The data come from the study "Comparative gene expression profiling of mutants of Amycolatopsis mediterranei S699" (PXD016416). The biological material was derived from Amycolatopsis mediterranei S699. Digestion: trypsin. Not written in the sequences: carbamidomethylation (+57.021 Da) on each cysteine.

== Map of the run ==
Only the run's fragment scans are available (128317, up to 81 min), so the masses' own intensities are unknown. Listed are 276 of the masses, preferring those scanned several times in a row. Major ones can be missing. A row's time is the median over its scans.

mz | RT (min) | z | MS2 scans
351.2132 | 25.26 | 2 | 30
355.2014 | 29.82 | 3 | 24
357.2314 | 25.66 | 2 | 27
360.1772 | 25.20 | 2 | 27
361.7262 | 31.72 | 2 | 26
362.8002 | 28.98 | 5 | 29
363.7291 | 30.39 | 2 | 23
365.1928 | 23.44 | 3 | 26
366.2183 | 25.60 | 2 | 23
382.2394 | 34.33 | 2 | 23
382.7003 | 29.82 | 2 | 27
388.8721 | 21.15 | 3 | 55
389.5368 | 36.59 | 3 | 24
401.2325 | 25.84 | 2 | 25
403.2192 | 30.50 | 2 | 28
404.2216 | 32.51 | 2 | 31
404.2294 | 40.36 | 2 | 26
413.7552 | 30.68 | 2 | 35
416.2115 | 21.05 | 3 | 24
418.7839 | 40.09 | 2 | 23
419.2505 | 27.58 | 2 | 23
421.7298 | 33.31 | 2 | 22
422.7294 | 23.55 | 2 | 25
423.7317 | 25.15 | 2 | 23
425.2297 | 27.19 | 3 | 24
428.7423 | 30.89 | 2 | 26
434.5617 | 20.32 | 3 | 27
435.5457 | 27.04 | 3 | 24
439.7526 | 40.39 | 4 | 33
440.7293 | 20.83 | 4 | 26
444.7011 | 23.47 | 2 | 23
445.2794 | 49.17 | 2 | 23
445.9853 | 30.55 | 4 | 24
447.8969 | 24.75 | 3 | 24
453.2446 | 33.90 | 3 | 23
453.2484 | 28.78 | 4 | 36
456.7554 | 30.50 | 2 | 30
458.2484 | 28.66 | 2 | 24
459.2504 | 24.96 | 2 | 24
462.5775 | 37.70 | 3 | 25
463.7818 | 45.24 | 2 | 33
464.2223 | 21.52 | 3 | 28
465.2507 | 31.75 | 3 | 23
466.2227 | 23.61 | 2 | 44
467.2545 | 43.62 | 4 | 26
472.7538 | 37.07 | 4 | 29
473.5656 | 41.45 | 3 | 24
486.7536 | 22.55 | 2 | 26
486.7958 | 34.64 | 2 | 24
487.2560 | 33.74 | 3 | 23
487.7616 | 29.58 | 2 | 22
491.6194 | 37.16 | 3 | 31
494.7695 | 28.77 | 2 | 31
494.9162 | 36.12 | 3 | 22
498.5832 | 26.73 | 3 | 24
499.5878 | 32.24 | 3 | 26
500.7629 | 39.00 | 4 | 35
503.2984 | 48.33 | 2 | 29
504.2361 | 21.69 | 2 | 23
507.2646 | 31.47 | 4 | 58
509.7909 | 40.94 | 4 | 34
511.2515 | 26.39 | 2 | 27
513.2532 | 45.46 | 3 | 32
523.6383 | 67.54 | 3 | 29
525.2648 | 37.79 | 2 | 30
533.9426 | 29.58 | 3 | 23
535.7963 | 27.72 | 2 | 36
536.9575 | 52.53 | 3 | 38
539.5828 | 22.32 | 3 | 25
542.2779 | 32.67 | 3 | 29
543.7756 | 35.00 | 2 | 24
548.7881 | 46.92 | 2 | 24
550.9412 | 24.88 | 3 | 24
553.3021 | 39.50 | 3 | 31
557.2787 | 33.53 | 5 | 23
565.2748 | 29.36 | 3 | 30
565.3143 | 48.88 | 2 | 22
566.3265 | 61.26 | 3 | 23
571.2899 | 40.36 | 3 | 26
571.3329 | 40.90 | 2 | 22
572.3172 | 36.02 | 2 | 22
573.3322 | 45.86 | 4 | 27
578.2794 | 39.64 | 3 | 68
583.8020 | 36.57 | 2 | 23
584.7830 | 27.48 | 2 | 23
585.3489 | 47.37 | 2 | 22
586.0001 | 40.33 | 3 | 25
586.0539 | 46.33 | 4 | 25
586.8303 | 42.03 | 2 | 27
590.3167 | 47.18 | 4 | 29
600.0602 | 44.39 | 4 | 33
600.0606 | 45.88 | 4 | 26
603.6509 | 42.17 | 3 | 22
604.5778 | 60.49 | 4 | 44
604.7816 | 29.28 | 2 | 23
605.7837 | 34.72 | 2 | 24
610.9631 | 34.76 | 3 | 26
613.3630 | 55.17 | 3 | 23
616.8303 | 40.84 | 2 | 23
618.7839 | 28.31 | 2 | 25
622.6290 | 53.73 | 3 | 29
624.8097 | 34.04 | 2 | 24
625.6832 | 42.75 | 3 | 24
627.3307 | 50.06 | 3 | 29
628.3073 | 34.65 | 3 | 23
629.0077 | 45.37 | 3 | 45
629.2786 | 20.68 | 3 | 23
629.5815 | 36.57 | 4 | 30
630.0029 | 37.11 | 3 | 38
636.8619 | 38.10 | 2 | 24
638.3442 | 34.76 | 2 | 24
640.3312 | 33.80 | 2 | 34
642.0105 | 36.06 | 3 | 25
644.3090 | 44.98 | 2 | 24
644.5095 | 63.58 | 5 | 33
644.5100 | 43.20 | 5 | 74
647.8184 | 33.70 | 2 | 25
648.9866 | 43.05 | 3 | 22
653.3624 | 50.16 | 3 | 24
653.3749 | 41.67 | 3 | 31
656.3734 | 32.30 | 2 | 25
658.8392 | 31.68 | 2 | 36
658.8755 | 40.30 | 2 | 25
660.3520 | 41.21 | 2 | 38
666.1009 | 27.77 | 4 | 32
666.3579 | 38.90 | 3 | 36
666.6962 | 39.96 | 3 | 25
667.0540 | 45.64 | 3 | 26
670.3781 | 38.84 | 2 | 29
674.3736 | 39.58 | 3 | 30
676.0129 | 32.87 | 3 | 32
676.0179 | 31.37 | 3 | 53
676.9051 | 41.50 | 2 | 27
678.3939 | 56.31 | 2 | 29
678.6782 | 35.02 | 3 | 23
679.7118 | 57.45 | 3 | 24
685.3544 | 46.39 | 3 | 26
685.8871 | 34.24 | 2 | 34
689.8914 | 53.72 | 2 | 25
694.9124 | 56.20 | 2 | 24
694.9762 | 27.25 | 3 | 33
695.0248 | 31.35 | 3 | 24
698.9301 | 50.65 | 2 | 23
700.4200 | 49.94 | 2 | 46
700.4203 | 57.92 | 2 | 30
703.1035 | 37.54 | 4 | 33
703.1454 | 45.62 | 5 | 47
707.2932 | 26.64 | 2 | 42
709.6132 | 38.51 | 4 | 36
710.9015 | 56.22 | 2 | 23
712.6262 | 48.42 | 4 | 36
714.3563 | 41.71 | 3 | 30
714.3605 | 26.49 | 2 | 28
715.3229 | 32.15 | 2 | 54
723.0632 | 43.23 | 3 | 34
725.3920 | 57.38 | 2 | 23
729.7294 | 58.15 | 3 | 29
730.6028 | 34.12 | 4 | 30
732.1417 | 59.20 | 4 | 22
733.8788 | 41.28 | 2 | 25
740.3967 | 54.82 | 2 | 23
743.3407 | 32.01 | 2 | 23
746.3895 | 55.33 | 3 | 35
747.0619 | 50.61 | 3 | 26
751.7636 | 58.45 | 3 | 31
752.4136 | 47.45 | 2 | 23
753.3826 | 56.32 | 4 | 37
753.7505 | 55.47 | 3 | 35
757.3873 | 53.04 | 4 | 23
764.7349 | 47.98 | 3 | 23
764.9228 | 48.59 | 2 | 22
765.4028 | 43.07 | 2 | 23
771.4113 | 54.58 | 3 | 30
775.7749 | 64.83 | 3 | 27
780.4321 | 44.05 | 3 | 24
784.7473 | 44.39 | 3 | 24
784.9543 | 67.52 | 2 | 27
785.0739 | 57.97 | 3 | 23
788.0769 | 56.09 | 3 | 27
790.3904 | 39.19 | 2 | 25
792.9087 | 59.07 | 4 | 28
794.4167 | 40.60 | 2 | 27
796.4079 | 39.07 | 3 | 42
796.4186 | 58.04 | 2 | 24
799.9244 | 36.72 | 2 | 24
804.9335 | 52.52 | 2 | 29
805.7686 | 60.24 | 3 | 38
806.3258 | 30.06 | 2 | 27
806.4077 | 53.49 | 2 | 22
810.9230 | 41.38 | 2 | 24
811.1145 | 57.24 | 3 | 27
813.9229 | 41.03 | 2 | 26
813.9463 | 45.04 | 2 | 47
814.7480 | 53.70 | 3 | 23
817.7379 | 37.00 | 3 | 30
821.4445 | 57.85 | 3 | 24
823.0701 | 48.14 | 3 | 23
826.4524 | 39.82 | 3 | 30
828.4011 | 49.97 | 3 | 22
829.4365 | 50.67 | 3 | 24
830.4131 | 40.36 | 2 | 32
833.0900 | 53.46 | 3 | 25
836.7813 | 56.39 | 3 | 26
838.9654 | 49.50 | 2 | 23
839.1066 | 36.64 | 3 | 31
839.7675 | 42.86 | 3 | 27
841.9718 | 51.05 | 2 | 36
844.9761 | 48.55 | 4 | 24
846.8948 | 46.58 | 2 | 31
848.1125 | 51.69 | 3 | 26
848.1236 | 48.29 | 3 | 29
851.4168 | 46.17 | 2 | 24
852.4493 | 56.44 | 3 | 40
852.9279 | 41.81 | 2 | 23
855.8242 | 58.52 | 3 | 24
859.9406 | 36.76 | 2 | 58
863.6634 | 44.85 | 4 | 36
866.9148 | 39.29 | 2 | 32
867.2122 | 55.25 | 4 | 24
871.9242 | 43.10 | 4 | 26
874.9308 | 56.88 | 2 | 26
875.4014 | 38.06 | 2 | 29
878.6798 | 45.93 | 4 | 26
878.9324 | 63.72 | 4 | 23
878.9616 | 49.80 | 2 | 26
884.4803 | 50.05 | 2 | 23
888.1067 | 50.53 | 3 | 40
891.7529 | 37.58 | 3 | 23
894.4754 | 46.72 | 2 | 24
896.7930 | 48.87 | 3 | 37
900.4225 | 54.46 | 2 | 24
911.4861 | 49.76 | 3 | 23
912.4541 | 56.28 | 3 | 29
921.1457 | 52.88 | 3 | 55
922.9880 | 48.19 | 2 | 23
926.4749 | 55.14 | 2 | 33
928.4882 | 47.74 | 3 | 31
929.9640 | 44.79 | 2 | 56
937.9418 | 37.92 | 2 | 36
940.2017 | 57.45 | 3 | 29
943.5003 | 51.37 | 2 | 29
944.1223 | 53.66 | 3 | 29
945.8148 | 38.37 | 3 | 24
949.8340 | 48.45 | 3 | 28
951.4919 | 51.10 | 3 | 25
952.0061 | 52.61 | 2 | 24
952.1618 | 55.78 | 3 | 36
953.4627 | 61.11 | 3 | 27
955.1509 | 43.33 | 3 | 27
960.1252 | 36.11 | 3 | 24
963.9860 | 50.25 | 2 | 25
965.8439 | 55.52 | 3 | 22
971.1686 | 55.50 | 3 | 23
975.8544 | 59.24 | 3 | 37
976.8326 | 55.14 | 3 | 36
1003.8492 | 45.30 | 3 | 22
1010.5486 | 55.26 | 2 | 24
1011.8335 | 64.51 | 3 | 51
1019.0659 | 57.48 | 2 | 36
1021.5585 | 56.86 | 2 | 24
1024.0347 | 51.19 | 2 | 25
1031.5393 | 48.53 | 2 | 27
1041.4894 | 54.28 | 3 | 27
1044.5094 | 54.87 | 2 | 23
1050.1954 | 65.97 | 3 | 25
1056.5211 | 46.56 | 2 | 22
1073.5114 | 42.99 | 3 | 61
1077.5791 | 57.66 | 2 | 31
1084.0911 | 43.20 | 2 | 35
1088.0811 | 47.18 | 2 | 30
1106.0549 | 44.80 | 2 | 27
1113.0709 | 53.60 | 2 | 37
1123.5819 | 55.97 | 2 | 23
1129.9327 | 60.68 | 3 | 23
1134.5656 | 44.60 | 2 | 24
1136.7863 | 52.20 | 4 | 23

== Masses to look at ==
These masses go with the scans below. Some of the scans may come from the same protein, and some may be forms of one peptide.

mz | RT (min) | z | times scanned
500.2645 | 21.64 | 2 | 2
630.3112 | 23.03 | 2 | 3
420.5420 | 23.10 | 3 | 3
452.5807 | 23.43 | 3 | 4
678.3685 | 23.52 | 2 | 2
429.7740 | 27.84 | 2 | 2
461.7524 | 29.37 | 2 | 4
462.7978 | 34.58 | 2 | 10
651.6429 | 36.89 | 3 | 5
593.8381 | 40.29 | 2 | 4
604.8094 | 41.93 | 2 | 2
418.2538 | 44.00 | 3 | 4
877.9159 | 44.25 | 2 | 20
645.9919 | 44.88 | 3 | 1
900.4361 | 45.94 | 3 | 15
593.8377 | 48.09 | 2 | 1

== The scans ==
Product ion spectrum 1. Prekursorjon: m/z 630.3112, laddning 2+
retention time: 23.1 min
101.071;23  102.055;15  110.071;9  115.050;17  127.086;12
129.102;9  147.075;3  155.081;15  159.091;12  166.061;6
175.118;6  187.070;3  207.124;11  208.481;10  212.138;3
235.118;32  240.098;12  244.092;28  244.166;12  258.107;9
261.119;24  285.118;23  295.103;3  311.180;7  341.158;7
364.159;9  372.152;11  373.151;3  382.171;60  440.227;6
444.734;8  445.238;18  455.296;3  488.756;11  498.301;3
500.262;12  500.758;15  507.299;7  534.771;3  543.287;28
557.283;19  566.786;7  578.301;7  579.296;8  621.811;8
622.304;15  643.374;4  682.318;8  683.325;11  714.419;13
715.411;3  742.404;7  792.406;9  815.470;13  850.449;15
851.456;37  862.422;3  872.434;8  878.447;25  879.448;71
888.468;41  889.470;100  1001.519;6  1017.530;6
Sequence: GGEQPGRPVPHE
Est. probability: 99%
Peak labels: Q immonium = 101.071, E immonium = 102.055, H immonium = 110.071, b(2) = 115.050, b(3) = 244.092, y(2) = 285.118, int. PGR = 311.180, y(3)-H2O = 364.159, b(4) = 372.152, y(3) = 382.171, y(8)++ = 444.734, y(9)-NH3++ = 500.262, y(5) = 578.301, b(7) = 682.318, a(9) = 850.449, b(9) = 878.447, y(8) = 888.468

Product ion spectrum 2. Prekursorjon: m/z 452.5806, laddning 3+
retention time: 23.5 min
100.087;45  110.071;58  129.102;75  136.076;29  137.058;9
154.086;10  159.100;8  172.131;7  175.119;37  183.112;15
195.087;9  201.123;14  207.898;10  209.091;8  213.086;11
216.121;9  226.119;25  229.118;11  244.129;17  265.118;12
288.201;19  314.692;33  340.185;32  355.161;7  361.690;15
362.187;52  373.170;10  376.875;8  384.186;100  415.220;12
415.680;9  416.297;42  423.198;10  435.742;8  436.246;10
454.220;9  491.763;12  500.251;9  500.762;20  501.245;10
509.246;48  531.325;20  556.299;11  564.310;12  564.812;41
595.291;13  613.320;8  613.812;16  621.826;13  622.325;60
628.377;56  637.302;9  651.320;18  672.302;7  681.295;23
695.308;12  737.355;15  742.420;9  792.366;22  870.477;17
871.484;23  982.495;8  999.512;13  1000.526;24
Sequence: IDKEGANPDKIR
Est. probability: 99%
Peak labels: y(1) = 175.119, a(2) = 201.123, b(2) = 229.118, y(2) = 288.201, y(5)++ = 314.692, b(3)-NH3 = 340.185, int. DKE-H2O = 355.161, int. DKE = 373.170, y(3) = 416.297, y(8)++ = 435.742, y(4) = 531.325, y(10)++ = 564.310, y(11)++ = 621.826, y(5) = 628.377, y(6) = 742.420, y(8) = 870.477, y(9)-NH3 = 982.495, y(9) = 999.512

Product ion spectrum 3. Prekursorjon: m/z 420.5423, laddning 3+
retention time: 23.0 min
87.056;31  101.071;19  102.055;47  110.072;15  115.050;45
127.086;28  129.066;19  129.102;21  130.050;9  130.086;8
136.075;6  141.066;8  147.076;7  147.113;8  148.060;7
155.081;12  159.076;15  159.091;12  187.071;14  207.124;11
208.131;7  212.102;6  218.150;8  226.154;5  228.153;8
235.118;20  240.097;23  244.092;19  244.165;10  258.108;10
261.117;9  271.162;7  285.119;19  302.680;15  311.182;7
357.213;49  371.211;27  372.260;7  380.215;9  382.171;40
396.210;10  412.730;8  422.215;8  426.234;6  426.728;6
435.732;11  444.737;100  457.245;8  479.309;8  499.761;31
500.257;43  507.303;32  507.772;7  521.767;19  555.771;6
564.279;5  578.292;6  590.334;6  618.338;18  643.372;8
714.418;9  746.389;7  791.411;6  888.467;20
The same neutral mass as scan 1, in a different charge state and at about the same time. The peaks in common include that scan's b(2), b(3), y(2), y(3), y(5), y(8) and y(8)++.
Sequence: GGEQPGRPVPHE
Est. probability: 99%
Peak labels: a(2) = 87.056, Q immonium = 101.071, E immonium = 102.055, H immonium = 110.072, b(2) = 115.050, int. PG-CO = 127.086, y(1)-H2O = 130.050, y(1) = 148.060, int. PG = 155.081, int. GE-CO = 159.076, int. GE = 187.071, int. PH-CO = 207.124, int. PH = 235.118, int. EQ-H2O = 240.097, b(3) = 244.092, int. EQ = 258.108, y(2) = 285.119, int. PGR = 311.182, y(3) = 382.171, y(7)++ = 396.210, y(8)-H2O++ = 435.732, y(8)++ = 444.737, y(9)-H2O++ = 499.761, y(9)-NH3++ = 500.257, int. PGRPV = 507.303, y(10)-H2O++ = 564.279, y(5) = 578.292, y(7) = 791.411, y(8) = 888.467

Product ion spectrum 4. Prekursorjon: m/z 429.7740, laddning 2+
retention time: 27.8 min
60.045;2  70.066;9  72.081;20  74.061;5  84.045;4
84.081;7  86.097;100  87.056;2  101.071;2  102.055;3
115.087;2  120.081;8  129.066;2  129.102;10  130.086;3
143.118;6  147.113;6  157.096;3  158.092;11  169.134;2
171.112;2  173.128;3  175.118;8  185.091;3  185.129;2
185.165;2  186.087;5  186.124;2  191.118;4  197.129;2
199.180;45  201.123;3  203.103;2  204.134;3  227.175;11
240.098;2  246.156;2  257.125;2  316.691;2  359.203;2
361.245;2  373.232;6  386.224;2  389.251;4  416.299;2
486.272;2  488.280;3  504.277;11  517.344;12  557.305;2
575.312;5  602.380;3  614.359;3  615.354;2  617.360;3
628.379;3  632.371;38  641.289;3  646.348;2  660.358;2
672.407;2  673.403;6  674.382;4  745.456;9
Sequence: LLDTIRK
Est. probability: 98%
Peak labels: T immonium = 74.061, K-NH3 immonium = 84.081, L/I immonium = 86.097, y(1)-H2O = 129.102, y(1)-NH3 = 130.086, y(1) = 147.113, a(2) = 199.180, b(2) = 227.175, y(5)++ = 316.691, y(6)++ = 373.232, y(3) = 416.299, y(4) = 517.344, y(5)-H2O = 614.359, y(5) = 632.371, y(6) = 745.456

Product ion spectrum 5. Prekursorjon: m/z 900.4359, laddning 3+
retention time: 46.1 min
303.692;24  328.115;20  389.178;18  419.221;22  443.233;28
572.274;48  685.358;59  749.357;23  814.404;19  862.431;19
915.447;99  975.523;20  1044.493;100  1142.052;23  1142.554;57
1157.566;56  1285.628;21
Sequence: ESEAGGITQHIGAYQIETELEGNPR
Est. probability: 90%
Peak labels: b(3)-H2O = 328.115, y(4) = 443.233, y(5) = 572.274, y(6) = 685.358, y(7) = 814.404, y(8) = 915.447, y(9) = 1044.493, y(21)++ = 1142.052, y(21)++ M+1 = 1142.554, y(10) = 1157.566, y(11) = 1285.628

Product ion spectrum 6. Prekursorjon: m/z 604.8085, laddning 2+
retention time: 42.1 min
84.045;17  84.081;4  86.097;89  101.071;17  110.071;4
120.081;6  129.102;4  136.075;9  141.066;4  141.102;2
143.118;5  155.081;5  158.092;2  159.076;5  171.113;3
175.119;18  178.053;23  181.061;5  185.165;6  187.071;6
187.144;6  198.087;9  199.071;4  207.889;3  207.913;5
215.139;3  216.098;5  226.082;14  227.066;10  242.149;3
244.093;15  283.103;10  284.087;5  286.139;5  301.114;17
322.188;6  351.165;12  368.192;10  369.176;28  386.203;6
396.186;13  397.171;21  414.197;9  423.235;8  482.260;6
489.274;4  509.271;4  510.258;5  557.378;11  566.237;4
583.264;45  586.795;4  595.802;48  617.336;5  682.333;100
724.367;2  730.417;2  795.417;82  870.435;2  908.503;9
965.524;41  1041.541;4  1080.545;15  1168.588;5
Sequence: QDGLIVCTFR
Est. probability: 99%
Peak labels: Q-NH3 immonium = 84.045, L/I immonium = 86.097, a(1) = 101.071, F immonium = 120.081, int. GL-CO = 143.118, y(1)-NH3 = 158.092, int. GL = 171.113, y(1) = 175.119, a(2) = 216.098, b(2)-H2O = 226.082, b(2)-NH3 = 227.066, b(2) = 244.093, b(3)-H2O = 283.103, b(3)-NH3 = 284.087, int. DGL = 286.139, b(3) = 301.114, y(2) = 322.188, a(4) = 386.203, b(4)-H2O = 396.186, b(4)-NH3 = 397.171, b(4) = 414.197, y(3) = 423.235, b(5)-H2O = 509.271, b(5)-NH3 = 510.258, y(4)-NH3 = 566.237, y(4) = 583.264, precursor-H2O++ = 595.802, y(5) = 682.333, y(6) = 795.417, y(7) = 908.503, y(8) = 965.524, y(9) = 1080.545

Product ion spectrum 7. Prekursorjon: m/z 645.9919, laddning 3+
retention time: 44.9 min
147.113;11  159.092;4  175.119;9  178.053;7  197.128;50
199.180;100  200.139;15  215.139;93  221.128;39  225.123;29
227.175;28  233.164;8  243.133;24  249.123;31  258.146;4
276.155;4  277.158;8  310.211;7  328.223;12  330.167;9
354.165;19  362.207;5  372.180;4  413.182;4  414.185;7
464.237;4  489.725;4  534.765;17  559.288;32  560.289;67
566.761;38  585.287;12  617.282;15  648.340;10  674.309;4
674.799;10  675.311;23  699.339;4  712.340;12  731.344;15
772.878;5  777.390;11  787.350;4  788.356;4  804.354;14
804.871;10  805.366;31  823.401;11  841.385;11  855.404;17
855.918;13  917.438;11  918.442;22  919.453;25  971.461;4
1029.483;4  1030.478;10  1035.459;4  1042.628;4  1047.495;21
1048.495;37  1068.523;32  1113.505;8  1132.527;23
Sequence: LITFIDTPGHEAFTAM[Oxidation]R
Est. probability: 99%
Peak labels: y(1) = 175.119, a(2) = 199.180, b(2) = 227.175, b(3)-H2O = 310.211, b(3) = 328.223, int. IDT = 330.167, int. ITF = 362.207, y(8)++ = 489.725, y(10)-CH4SO++ = 534.765, y(10)++ = 566.761, y(11)-CH4SO++ = 585.287, y(11)++ = 617.282, b(12)++ = 648.340, y(12)++ = 674.799, y(13)-CH4SO++ = 699.339, y(6) = 712.340, y(13)++ = 731.344, y(14)-CH4SO++ = 772.878, y(7)-CH4SO = 777.390, y(14)++ = 804.871, y(15)-CH4SO++ = 823.401, y(7) = 841.385, y(15)++ = 855.404, y(9)-CH4SO = 971.461, y(9) = 1035.459, y(10)-CH4SO = 1068.523, y(10) = 1132.527

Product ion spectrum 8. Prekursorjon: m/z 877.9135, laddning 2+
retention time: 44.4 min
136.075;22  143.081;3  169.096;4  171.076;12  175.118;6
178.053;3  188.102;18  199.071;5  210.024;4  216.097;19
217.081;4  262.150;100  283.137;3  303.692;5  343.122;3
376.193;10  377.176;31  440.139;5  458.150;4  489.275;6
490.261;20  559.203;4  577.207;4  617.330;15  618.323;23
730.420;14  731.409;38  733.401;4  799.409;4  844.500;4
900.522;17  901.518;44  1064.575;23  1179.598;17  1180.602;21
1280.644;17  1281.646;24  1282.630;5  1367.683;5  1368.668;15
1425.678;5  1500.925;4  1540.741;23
Sequence: unknown

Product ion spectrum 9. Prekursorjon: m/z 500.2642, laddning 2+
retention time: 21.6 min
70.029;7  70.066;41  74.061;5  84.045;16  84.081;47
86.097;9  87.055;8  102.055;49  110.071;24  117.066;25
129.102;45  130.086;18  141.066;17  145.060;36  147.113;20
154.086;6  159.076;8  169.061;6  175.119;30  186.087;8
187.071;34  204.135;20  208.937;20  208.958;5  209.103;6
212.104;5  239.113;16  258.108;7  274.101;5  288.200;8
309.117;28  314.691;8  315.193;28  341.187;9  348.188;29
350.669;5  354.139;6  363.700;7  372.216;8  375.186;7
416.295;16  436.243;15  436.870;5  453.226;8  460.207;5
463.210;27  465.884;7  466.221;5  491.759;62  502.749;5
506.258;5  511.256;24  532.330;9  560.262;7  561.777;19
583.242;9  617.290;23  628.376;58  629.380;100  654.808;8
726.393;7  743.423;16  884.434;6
Compared with scan 2, the neutral mass is about 356.21 Da lighter. Shared peaks include that scan's y(1), y(2), y(3), y(5) and y(5)++.
Sequence: EGANPDKIR
Est. probability: 85%
Peak labels: P immonium = 70.066, E-H2O immonium = 84.045, K-NH3 immonium = 84.081, L/I immonium = 86.097, N immonium = 87.055, a(1) = 102.055, a(2) = 159.076, b(2)-H2O = 169.061, y(1) = 175.119, b(2) = 187.071, b(3) = 258.108, y(2) = 288.200, y(5)++ = 314.691, b(4)-H2O = 354.139, y(3) = 416.295, y(5) = 628.376

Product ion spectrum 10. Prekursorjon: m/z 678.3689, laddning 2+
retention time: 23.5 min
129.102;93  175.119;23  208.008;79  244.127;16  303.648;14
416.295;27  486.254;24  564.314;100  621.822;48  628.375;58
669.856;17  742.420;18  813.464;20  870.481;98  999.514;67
The same neutral mass as scan 2, in a different charge state and at about the same time. Recurring here: that scan's y(1), y(3), y(5), y(6), y(8), y(9), y(10)++ and y(11)++.
Sequence: IDKEGANPDKIR
Est. probability: 99%
Peak labels: y(1) = 175.119, int. DK = 244.127, y(3) = 416.295, b(4) = 486.254, y(10)++ = 564.314, y(11)++ = 621.822, y(5) = 628.375, precursor-NH3++ = 669.856, y(6) = 742.420, y(7) = 813.464, y(8) = 870.481, y(9) = 999.514

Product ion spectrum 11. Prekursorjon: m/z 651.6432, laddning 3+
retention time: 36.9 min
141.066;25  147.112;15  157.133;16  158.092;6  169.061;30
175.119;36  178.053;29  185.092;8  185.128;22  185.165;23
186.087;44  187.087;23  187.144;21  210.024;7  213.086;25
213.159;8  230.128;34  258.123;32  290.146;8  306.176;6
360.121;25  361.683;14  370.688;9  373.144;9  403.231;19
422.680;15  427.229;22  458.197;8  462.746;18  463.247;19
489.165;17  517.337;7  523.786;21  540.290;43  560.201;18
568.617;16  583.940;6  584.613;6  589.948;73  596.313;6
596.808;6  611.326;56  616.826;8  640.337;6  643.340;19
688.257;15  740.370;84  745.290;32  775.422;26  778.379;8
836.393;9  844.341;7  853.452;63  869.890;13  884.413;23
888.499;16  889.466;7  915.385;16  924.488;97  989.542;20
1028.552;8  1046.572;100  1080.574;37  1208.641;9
Sequence: ANPDM[Oxidation]EAQGVAIEAHLDR
Est. probability: 99%
Peak labels: int. AI-CO = 157.133, a(2) = 158.092, b(2)-NH3 = 169.061, y(1) = 175.119, int. PD-CO = 185.092, int. AI = 185.128, b(2) = 186.087, int. PD = 213.086, y(2) = 290.146, int. PDM[Oxidation] = 360.121, y(6)-H2O++ = 361.683, y(6)++ = 370.688, y(3) = 403.231, y(7)++ = 427.229, y(8)++ = 462.746, y(8)++ M+1 = 463.247, int. PDM[Oxidation]E = 489.165, y(4) = 540.290, int. PDM[Oxidation]EA = 560.201, y(16)+++ = 589.948, y(11)-NH3++ = 596.313, y(5) = 611.326, y(12)++ = 640.337, int. PDM[Oxidation]EAQ = 688.257, y(6) = 740.370, b(7) = 745.290, y(14)++ = 778.379, y(7) = 853.452, y(16)++ = 884.413, y(8) = 924.488, y(10) = 1080.574, y(11) = 1208.641
Probably co-isolated: AWGTIEELKEK (2+), giving y(1) = 147.112, b(2) = 258.123, y(4) = 517.337, y(6) = 775.422, y(7) = 888.499, y(9) = 1046.572

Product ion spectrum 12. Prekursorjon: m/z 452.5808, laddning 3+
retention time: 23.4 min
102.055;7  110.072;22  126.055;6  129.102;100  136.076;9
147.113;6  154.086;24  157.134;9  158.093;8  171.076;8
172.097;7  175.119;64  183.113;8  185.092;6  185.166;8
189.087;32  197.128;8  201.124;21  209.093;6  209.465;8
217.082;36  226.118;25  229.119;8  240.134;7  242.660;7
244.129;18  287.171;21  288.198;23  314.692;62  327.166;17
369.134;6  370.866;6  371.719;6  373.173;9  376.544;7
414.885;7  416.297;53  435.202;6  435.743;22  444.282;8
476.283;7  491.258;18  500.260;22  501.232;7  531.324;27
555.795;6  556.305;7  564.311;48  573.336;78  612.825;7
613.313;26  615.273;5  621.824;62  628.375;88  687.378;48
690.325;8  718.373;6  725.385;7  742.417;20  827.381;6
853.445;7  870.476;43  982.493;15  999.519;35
Same precursor as scan 2 and at about the same time. Recurring here: that scan's y(5), y(5)++, y(6), y(8), y(8)++, y(9), y(10)++ and y(11)++.
Sequence: IDKEGANPDKIR
Est. probability: 99%
Peak labels: E immonium = 102.055, y(1)-NH3 = 158.093, y(1) = 175.119, a(2) = 201.124, b(2) = 229.119, int. DK = 244.129, y(5)++ = 314.692, int. DKE = 373.173, y(10)+++ = 376.544, y(11)+++ = 414.885, y(3) = 416.297, y(8)++ = 435.743, y(9)-H2O++ = 491.258, y(9)++ = 500.260, y(4) = 531.324, y(10)-NH3++ = 555.795, y(10)++ = 564.311, y(11)-H2O++ = 612.825, y(11)-NH3++ = 613.313, y(11)++ = 621.824, y(5) = 628.375, y(6) = 742.417, y(8)-NH3 = 853.445, y(8) = 870.476, y(9)-NH3 = 982.493, y(9) = 999.519

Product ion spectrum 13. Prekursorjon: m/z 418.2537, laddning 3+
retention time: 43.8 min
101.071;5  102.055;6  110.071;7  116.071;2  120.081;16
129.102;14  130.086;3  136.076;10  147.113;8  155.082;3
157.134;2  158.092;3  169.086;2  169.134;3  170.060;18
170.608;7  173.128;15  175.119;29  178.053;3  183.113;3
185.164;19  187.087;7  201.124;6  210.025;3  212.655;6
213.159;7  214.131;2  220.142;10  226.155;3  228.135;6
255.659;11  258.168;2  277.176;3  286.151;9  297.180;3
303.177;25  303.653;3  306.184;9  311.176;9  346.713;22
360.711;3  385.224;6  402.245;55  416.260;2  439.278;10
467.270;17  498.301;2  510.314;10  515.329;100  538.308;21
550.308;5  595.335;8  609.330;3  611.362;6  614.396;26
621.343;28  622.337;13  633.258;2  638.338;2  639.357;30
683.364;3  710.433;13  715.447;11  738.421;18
Sequence: GRGPVATVLVQR
Est. probability: 99%
Peak labels: Q immonium = 101.071, int. GP = 155.082, y(1)-NH3 = 158.092, int. TV-CO = 173.128, y(1) = 175.119, int. TV-H2O = 183.113, int. VL-CO = 185.164, int. TV = 201.124, int. VL = 213.159, b(2) = 214.131, int. VQ = 228.135, y(4)++ = 258.168, y(2)-NH3 = 286.151, y(2) = 303.177, b(7)-H2O++ = 311.176, b(8)-H2O++ = 360.711, y(3) = 402.245, a(5) = 439.278, b(5) = 467.270, y(4)-NH3 = 498.301, a(6) = 510.314, y(4) = 515.329, b(6) = 538.308, a(7) = 611.362, y(5) = 614.396, b(7)-H2O = 621.343, b(7) = 639.357, a(8) = 710.433, y(6) = 715.447, b(8) = 738.421

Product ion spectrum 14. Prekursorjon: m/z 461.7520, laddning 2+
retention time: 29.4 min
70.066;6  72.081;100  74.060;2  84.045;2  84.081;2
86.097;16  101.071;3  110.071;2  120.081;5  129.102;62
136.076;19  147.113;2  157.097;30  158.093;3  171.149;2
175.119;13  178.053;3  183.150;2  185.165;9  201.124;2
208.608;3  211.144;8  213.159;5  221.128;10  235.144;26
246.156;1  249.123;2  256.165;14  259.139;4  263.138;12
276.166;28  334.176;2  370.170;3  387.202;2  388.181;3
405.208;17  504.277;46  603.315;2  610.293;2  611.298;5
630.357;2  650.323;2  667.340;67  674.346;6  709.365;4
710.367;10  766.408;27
Sequence: GVVYVETR
Est. probability: 99%
Peak labels: V immonium = 72.081, T immonium = 74.060, E-H2O immonium = 84.045, a(2) = 129.102, Y immonium = 136.076, b(2) = 157.097, y(1)-NH3 = 158.093, y(1) = 175.119, int. VY-CO = 235.144, b(3) = 256.165, y(2)-NH3 = 259.139, int. VY = 263.138, y(2) = 276.166, y(5)++ = 334.176, y(3)-H2O = 387.202, y(3)-NH3 = 388.181, y(3) = 405.208, y(4) = 504.277, y(5) = 667.340, y(6) = 766.408

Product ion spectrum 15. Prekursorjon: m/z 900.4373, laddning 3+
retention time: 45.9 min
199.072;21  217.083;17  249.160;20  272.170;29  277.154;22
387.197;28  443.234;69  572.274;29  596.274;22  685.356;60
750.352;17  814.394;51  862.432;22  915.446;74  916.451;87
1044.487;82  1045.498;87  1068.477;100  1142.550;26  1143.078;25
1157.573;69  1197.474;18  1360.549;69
The same precursor as scan 5 and at about the same time. Recurring here: that scan's y(4), y(5), y(6), y(7), y(8), y(9) and y(10).
Sequence: ESEAGGITQHIGAYQIETELEGNPR
Est. probability: 90%
Peak labels: b(2)-H2O = 199.072, b(2) = 217.083, y(2) = 272.170, y(4) = 443.234, y(5) = 572.274, y(6) = 685.356, y(7) = 814.394, y(8) = 915.446, y(9) = 1044.487, y(9) M+1 = 1045.498, y(10) = 1157.573

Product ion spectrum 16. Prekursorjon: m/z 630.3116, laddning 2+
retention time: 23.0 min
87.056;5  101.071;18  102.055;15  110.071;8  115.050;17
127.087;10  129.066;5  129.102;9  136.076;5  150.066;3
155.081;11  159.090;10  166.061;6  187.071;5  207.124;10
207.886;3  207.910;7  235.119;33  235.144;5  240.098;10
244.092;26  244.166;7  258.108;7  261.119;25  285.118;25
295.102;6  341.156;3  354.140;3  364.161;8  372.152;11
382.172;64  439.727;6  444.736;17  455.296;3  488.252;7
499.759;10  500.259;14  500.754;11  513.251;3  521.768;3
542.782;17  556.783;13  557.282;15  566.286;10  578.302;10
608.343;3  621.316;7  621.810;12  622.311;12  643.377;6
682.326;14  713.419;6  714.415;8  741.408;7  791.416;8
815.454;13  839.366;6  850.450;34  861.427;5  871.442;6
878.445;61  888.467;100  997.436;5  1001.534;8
The same precursor as scan 1 and at about the same time. The peaks in common include that scan's b(3), b(4), b(7), b(9), y(2), y(3), y(8) and y(8)++.
Sequence: GGEQPGRPVPHE
Est. probability: 99%
Peak labels: a(2) = 87.056, Q immonium = 101.071, E immonium = 102.055, H immonium = 110.071, b(2) = 115.050, int. PG-CO = 127.087, int. PG = 155.081, int. GE = 187.071, int. PH-CO = 207.124, int. PH = 235.119, int. EQ-H2O = 240.098, b(3) = 244.092, int. EQ = 258.108, y(2) = 285.118, b(4)-H2O = 354.140, y(3)-H2O = 364.161, b(4) = 372.152, y(3) = 382.172, b(9)++ = 439.727, y(8)++ = 444.736, b(10)++ = 488.252, y(9)-H2O++ = 499.759, b(11)++ = 556.783, b(11)++ M+1 = 557.282, b(7) = 682.326, y(7) = 791.416, a(9) = 850.450, b(9)-NH3 = 861.427, y(8)-NH3 = 871.442, b(9) = 878.445, y(8) = 888.467

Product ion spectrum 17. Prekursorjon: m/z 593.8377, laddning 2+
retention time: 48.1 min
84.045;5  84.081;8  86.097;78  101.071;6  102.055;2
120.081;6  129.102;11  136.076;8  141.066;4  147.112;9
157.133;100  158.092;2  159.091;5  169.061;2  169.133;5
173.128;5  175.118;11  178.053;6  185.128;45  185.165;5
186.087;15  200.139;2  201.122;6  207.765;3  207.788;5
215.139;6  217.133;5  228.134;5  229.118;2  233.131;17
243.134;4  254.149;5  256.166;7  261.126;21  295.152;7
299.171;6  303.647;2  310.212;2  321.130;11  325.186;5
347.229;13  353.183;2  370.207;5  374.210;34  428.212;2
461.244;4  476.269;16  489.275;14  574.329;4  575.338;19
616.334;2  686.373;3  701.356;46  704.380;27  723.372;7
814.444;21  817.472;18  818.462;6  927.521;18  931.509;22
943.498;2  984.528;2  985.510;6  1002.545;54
Sequence: AIANLEVESLK
Est. probability: 99%
Peak labels: E-H2O immonium = 84.045, K-NH3 immonium = 84.081, L/I immonium = 86.097, E immonium = 102.055, y(1)-H2O = 129.102, y(1) = 147.112, a(2) = 157.133, int. AN-CO = 158.092, int. SL-CO = 173.128, b(2) = 185.128, int. AN = 186.087, int. NL-CO = 200.139, int. SL = 201.122, int. LE-CO = 215.139, int. NL = 228.134, int. EV = 229.118, int. LE = 243.134, b(3) = 256.166, int. IAN = 299.171, y(3) = 347.229, b(4)-NH3 = 353.183, b(4) = 370.207, int. ANLE = 428.212, y(4) = 476.269, y(5) = 575.338, y(6)-H2O = 686.373, y(6) = 704.380, y(7) = 817.472, y(8) = 931.509, y(9)-H2O = 984.528, y(9)-NH3 = 985.510, y(9) = 1002.545

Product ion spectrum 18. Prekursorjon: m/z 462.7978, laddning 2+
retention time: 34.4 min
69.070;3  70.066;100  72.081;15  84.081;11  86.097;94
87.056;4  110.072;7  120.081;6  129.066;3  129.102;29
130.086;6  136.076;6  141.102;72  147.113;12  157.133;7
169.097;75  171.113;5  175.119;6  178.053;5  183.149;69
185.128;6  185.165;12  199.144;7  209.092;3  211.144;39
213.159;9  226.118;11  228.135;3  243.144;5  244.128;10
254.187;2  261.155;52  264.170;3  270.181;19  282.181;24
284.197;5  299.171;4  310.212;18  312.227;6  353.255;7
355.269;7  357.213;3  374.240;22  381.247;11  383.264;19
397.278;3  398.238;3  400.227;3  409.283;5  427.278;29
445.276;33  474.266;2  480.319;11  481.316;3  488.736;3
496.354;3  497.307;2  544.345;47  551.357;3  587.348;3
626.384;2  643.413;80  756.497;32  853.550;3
Sequence: APIVVAINK
Est. probability: 99%
Peak labels: P immonium = 70.066, V immonium = 72.081, K-NH3 immonium = 84.081, L/I immonium = 86.097, N immonium = 87.056, y(1)-H2O = 129.102, y(1)-NH3 = 130.086, a(2) = 141.102, y(1) = 147.113, int. AI-CO = 157.133, b(2) = 169.097, int. VA = 171.113, int. PI-CO = 183.149, int. AI = 185.128, int. IV-CO = 185.165, int. VV = 199.144, int. PI = 211.144, int. IV = 213.159, int. IN = 228.135, y(2)-H2O = 243.144, y(2)-NH3 = 244.128, a(3) = 254.187, y(2) = 261.155, b(3)-H2O = 264.170, int. VVA = 270.181, b(3) = 282.181, int. VAI = 284.197, int. AIN = 299.171, int. PIV = 310.212, int. IVV = 312.227, a(4) = 353.255, y(3)-NH3 = 357.213, y(3) = 374.240, b(4) = 381.247, int. IVVA = 383.264, int. VAIN = 398.238, int. PIVV = 409.283, y(8)++ = 427.278, y(4) = 445.276, b(5) = 480.319, y(5) = 544.345, b(6) = 551.357, y(6)-NH3 = 626.384, y(6) = 643.413, y(7) = 756.497, y(8) = 853.550

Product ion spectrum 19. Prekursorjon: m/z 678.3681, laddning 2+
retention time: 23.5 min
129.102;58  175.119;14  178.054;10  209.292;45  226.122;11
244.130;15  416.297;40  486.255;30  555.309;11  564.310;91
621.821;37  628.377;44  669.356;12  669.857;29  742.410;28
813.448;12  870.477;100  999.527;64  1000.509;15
Same neutral mass as scan 12, in a different charge state and at about the same time. Recurring here: that scan's y(1), y(3), y(5), y(6), y(8), y(9), y(10)++ and y(11)++.
Sequence: IDKEGANPDKIR
Est. probability: 99%
Peak labels: y(1) = 175.119, int. DK = 244.130, y(3) = 416.297, b(4) = 486.255, y(10)-H2O++ = 555.309, y(10)++ = 564.310, y(11)++ = 621.821, y(5) = 628.377, precursor-H2O++ = 669.356, precursor-NH3++ = 669.857, y(6) = 742.410, y(7) = 813.448, y(8) = 870.477, y(9) = 999.527

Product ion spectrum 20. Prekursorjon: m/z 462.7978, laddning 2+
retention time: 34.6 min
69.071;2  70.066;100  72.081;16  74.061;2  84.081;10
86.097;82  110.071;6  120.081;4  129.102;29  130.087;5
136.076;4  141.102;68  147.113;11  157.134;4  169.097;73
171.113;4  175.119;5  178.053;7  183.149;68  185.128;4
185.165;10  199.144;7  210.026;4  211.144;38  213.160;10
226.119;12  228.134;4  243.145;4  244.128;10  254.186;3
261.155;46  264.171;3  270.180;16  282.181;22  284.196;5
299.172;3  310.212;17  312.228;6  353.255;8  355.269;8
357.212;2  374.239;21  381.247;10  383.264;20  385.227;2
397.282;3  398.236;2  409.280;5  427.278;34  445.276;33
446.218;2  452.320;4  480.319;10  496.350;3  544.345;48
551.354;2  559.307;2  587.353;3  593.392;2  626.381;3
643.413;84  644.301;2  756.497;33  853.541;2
The same precursor as scan 18 and at about the same time. Recurring here: scan 18's y(2), y(3), y(4), y(5), y(6), y(7), y(8) and y(8)++.
Sequence: APIVVAINK
Est. probability: 99%
Peak labels: P immonium = 70.066, V immonium = 72.081, K-NH3 immonium = 84.081, L/I immonium = 86.097, y(1)-H2O = 129.102, y(1)-NH3 = 130.087, a(2) = 141.102, y(1) = 147.113, int. AI-CO = 157.134, b(2) = 169.097, int. VA = 171.113, int. PI-CO = 183.149, int. AI = 185.128, int. IV-CO = 185.165, int. VV = 199.144, int. PI = 211.144, int. IV = 213.160, int. IN = 228.134, y(2)-H2O = 243.145, y(2)-NH3 = 244.128, a(3) = 254.186, y(2) = 261.155, b(3)-H2O = 264.171, int. VVA = 270.180, b(3) = 282.181, int. VAI = 284.196, int. AIN = 299.172, int. PIV = 310.212, int. IVV = 312.228, a(4) = 353.255, y(3)-NH3 = 357.212, y(3) = 374.239, b(4) = 381.247, int. IVVA = 383.264, int. VAIN = 398.236, int. PIVV = 409.280, y(8)++ = 427.278, y(4) = 445.276, a(5) = 452.320, b(5) = 480.319, y(5) = 544.345, b(6) = 551.354, y(6)-NH3 = 626.381, y(6) = 643.413, y(7) = 756.497, y(8) = 853.541

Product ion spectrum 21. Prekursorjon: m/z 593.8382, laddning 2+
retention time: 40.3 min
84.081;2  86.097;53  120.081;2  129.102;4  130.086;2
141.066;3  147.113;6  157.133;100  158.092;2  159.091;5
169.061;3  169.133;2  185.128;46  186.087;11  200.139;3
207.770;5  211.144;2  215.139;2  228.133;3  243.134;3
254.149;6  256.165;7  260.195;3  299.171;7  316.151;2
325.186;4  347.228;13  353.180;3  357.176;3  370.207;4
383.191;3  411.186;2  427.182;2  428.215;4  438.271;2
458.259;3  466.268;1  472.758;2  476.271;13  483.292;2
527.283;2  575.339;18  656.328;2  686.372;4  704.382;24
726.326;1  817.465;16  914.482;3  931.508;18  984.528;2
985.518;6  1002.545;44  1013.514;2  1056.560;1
Same precursor as scan 17, but 8 min earlier. The peaks in common include that scan's y(1), y(3), y(4), y(5), y(6), y(7), y(8) and y(9).
Sequence: AIANLEVESLK
Est. probability: 99%
Peak labels: K-NH3 immonium = 84.081, L/I immonium = 86.097, y(1)-H2O = 129.102, y(1)-NH3 = 130.086, y(1) = 147.113, a(2) = 157.133, int. AN-CO = 158.092, b(2) = 185.128, int. AN = 186.087, int. NL-CO = 200.139, int. LE-CO = 215.139, int. NL = 228.133, int. LE = 243.134, b(3) = 256.165, y(2) = 260.195, int. IAN = 299.171, int. VES = 316.151, y(3) = 347.228, b(4)-NH3 = 353.180, int. NLE = 357.176, b(4) = 370.207, int. ANLE = 428.215, y(4)-H2O = 458.259, y(4) = 476.271, b(5) = 483.292, y(5) = 575.339, y(6)-H2O = 686.372, y(6) = 704.382, y(7) = 817.465, y(8)-NH3 = 914.482, y(8) = 931.508, y(9)-H2O = 984.528, y(9)-NH3 = 985.518, y(9) = 1002.545

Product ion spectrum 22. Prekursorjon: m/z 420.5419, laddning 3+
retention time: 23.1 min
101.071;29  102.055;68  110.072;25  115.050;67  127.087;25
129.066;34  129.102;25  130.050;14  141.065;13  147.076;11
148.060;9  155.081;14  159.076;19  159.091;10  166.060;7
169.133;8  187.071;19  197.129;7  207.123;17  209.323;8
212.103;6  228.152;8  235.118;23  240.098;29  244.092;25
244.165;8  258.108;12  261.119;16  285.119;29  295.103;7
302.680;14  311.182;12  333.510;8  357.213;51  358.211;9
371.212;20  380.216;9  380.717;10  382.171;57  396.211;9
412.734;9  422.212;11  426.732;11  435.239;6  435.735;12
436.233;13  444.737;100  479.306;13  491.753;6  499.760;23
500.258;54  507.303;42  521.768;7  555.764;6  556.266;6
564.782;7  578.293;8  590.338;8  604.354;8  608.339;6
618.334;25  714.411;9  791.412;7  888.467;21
The same precursor as scan 3 and at about the same time. Shared peaks include scan 3's y(1), y(2), y(3), y(5), y(7), y(7)++, y(8) and y(8)++.
Sequence: GGEQPGRPVPHE
Est. probability: 99%
Peak labels: Q immonium = 101.071, E immonium = 102.055, H immonium = 110.072, b(2) = 115.050, y(1)-H2O = 130.050, y(1) = 148.060, b(3) = 244.092, y(2) = 285.119, int. PGR = 311.182, y(3) = 382.171, y(7)++ = 396.211, y(8)-H2O++ = 435.735, y(8)++ = 444.737, y(9)-H2O++ = 499.760, y(9)-NH3++ = 500.258, int. PGRPV = 507.303, y(5) = 578.293, int. PGRPVP = 604.354, y(7) = 791.412, y(8) = 888.467

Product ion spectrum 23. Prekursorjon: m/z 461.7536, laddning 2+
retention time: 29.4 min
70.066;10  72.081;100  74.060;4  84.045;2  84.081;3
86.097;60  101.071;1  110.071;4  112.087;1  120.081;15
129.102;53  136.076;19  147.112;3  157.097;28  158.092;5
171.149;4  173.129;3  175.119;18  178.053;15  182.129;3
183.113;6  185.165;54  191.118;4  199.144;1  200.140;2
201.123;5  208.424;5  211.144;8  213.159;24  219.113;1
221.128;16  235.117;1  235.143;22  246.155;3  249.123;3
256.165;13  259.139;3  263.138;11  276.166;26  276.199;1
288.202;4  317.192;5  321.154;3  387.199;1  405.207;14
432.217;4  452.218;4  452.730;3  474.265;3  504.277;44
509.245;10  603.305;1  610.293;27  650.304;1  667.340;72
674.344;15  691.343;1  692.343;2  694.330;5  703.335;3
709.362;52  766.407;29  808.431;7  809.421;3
The same precursor as scan 14 and at about the same time. Shared peaks include scan 14's b(2), b(3), y(1), y(2), y(3), y(4), y(5) and y(6).
Sequence: GVVYVETR
Est. probability: 99%
Peak labels: V immonium = 72.081, T immonium = 74.060, E-H2O immonium = 84.045, R-NH3 immonium = 112.087, a(2) = 129.102, Y immonium = 136.076, b(2) = 157.097, y(1)-NH3 = 158.092, int. VV-CO = 171.149, y(1) = 175.119, int. VV = 199.144, int. VY-CO = 235.143, b(3) = 256.165, y(2)-NH3 = 259.139, int. VY = 263.138, y(2) = 276.166, y(3)-H2O = 387.199, y(3) = 405.207, y(4) = 504.277, y(5) = 667.340, y(6) = 766.407
Probably co-isolated: IVVTGNYR (2+), giving b(2) = 213.159, y(4) = 509.245, y(5) = 610.293, y(6) = 709.362, y(7) = 808.431

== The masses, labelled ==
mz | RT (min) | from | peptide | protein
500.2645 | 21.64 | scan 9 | EGANPDKIR | infB
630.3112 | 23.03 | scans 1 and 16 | GGEQPGRPVPHE | MaoC-like dehydratase (A0A9R0NS67)
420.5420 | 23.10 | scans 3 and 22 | GGEQPGRPVPHE | MaoC-like dehydratase (A0A9R0NS67)
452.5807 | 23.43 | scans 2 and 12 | IDKEGANPDKIR | infB
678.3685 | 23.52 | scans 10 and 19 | IDKEGANPDKIR | infB
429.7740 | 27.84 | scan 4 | LLDTIRK | infB
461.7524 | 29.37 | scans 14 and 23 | GVVYVETR | MaoC-like dehydratase (A0A9R0NS67)
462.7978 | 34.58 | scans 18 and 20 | APIVVAINK | infB
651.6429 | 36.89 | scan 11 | ANPDM[Oxidation]EAQGVAIEAHLDR | infB
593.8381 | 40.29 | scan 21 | AIANLEVESLK | MaoC-like dehydratase (A0A9R0NS67)
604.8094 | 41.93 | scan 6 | QDGLIVCTFR | MaoC-like dehydratase (A0A9R0NS67)
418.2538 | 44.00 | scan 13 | GRGPVATVLVQR | infB
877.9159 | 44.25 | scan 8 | unlabelled | -
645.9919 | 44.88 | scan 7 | LITFIDTPGHEAFTAM[Oxidation]R | infB
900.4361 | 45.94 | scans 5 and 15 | ESEAGGITQHIGAYQIETELEGNPR | infB
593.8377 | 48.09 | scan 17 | AIANLEVESLK | MaoC-like dehydratase (A0A9R0NS67)

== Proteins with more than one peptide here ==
- Scans 1, 3, 6, 14, 16, 17, 21, 22 and 23: 4 peptides of MaoC-like dehydratase (RAM_05575, A0A9R0NS67). These scans cover residues 81-91, 121-128, 132-141 and 156-167 of its 167 residues.
- Scans 2, 4, 5, 7, 9, 10, 11, 12, 13, 15, 18, 19 and 20: 8 peptides of Translation initiation factor IF-2 (infB, A0A9R0P2B0). These scans cover residues 517-523, 528-569, 605-625 and 674-703 of its 1004 residues.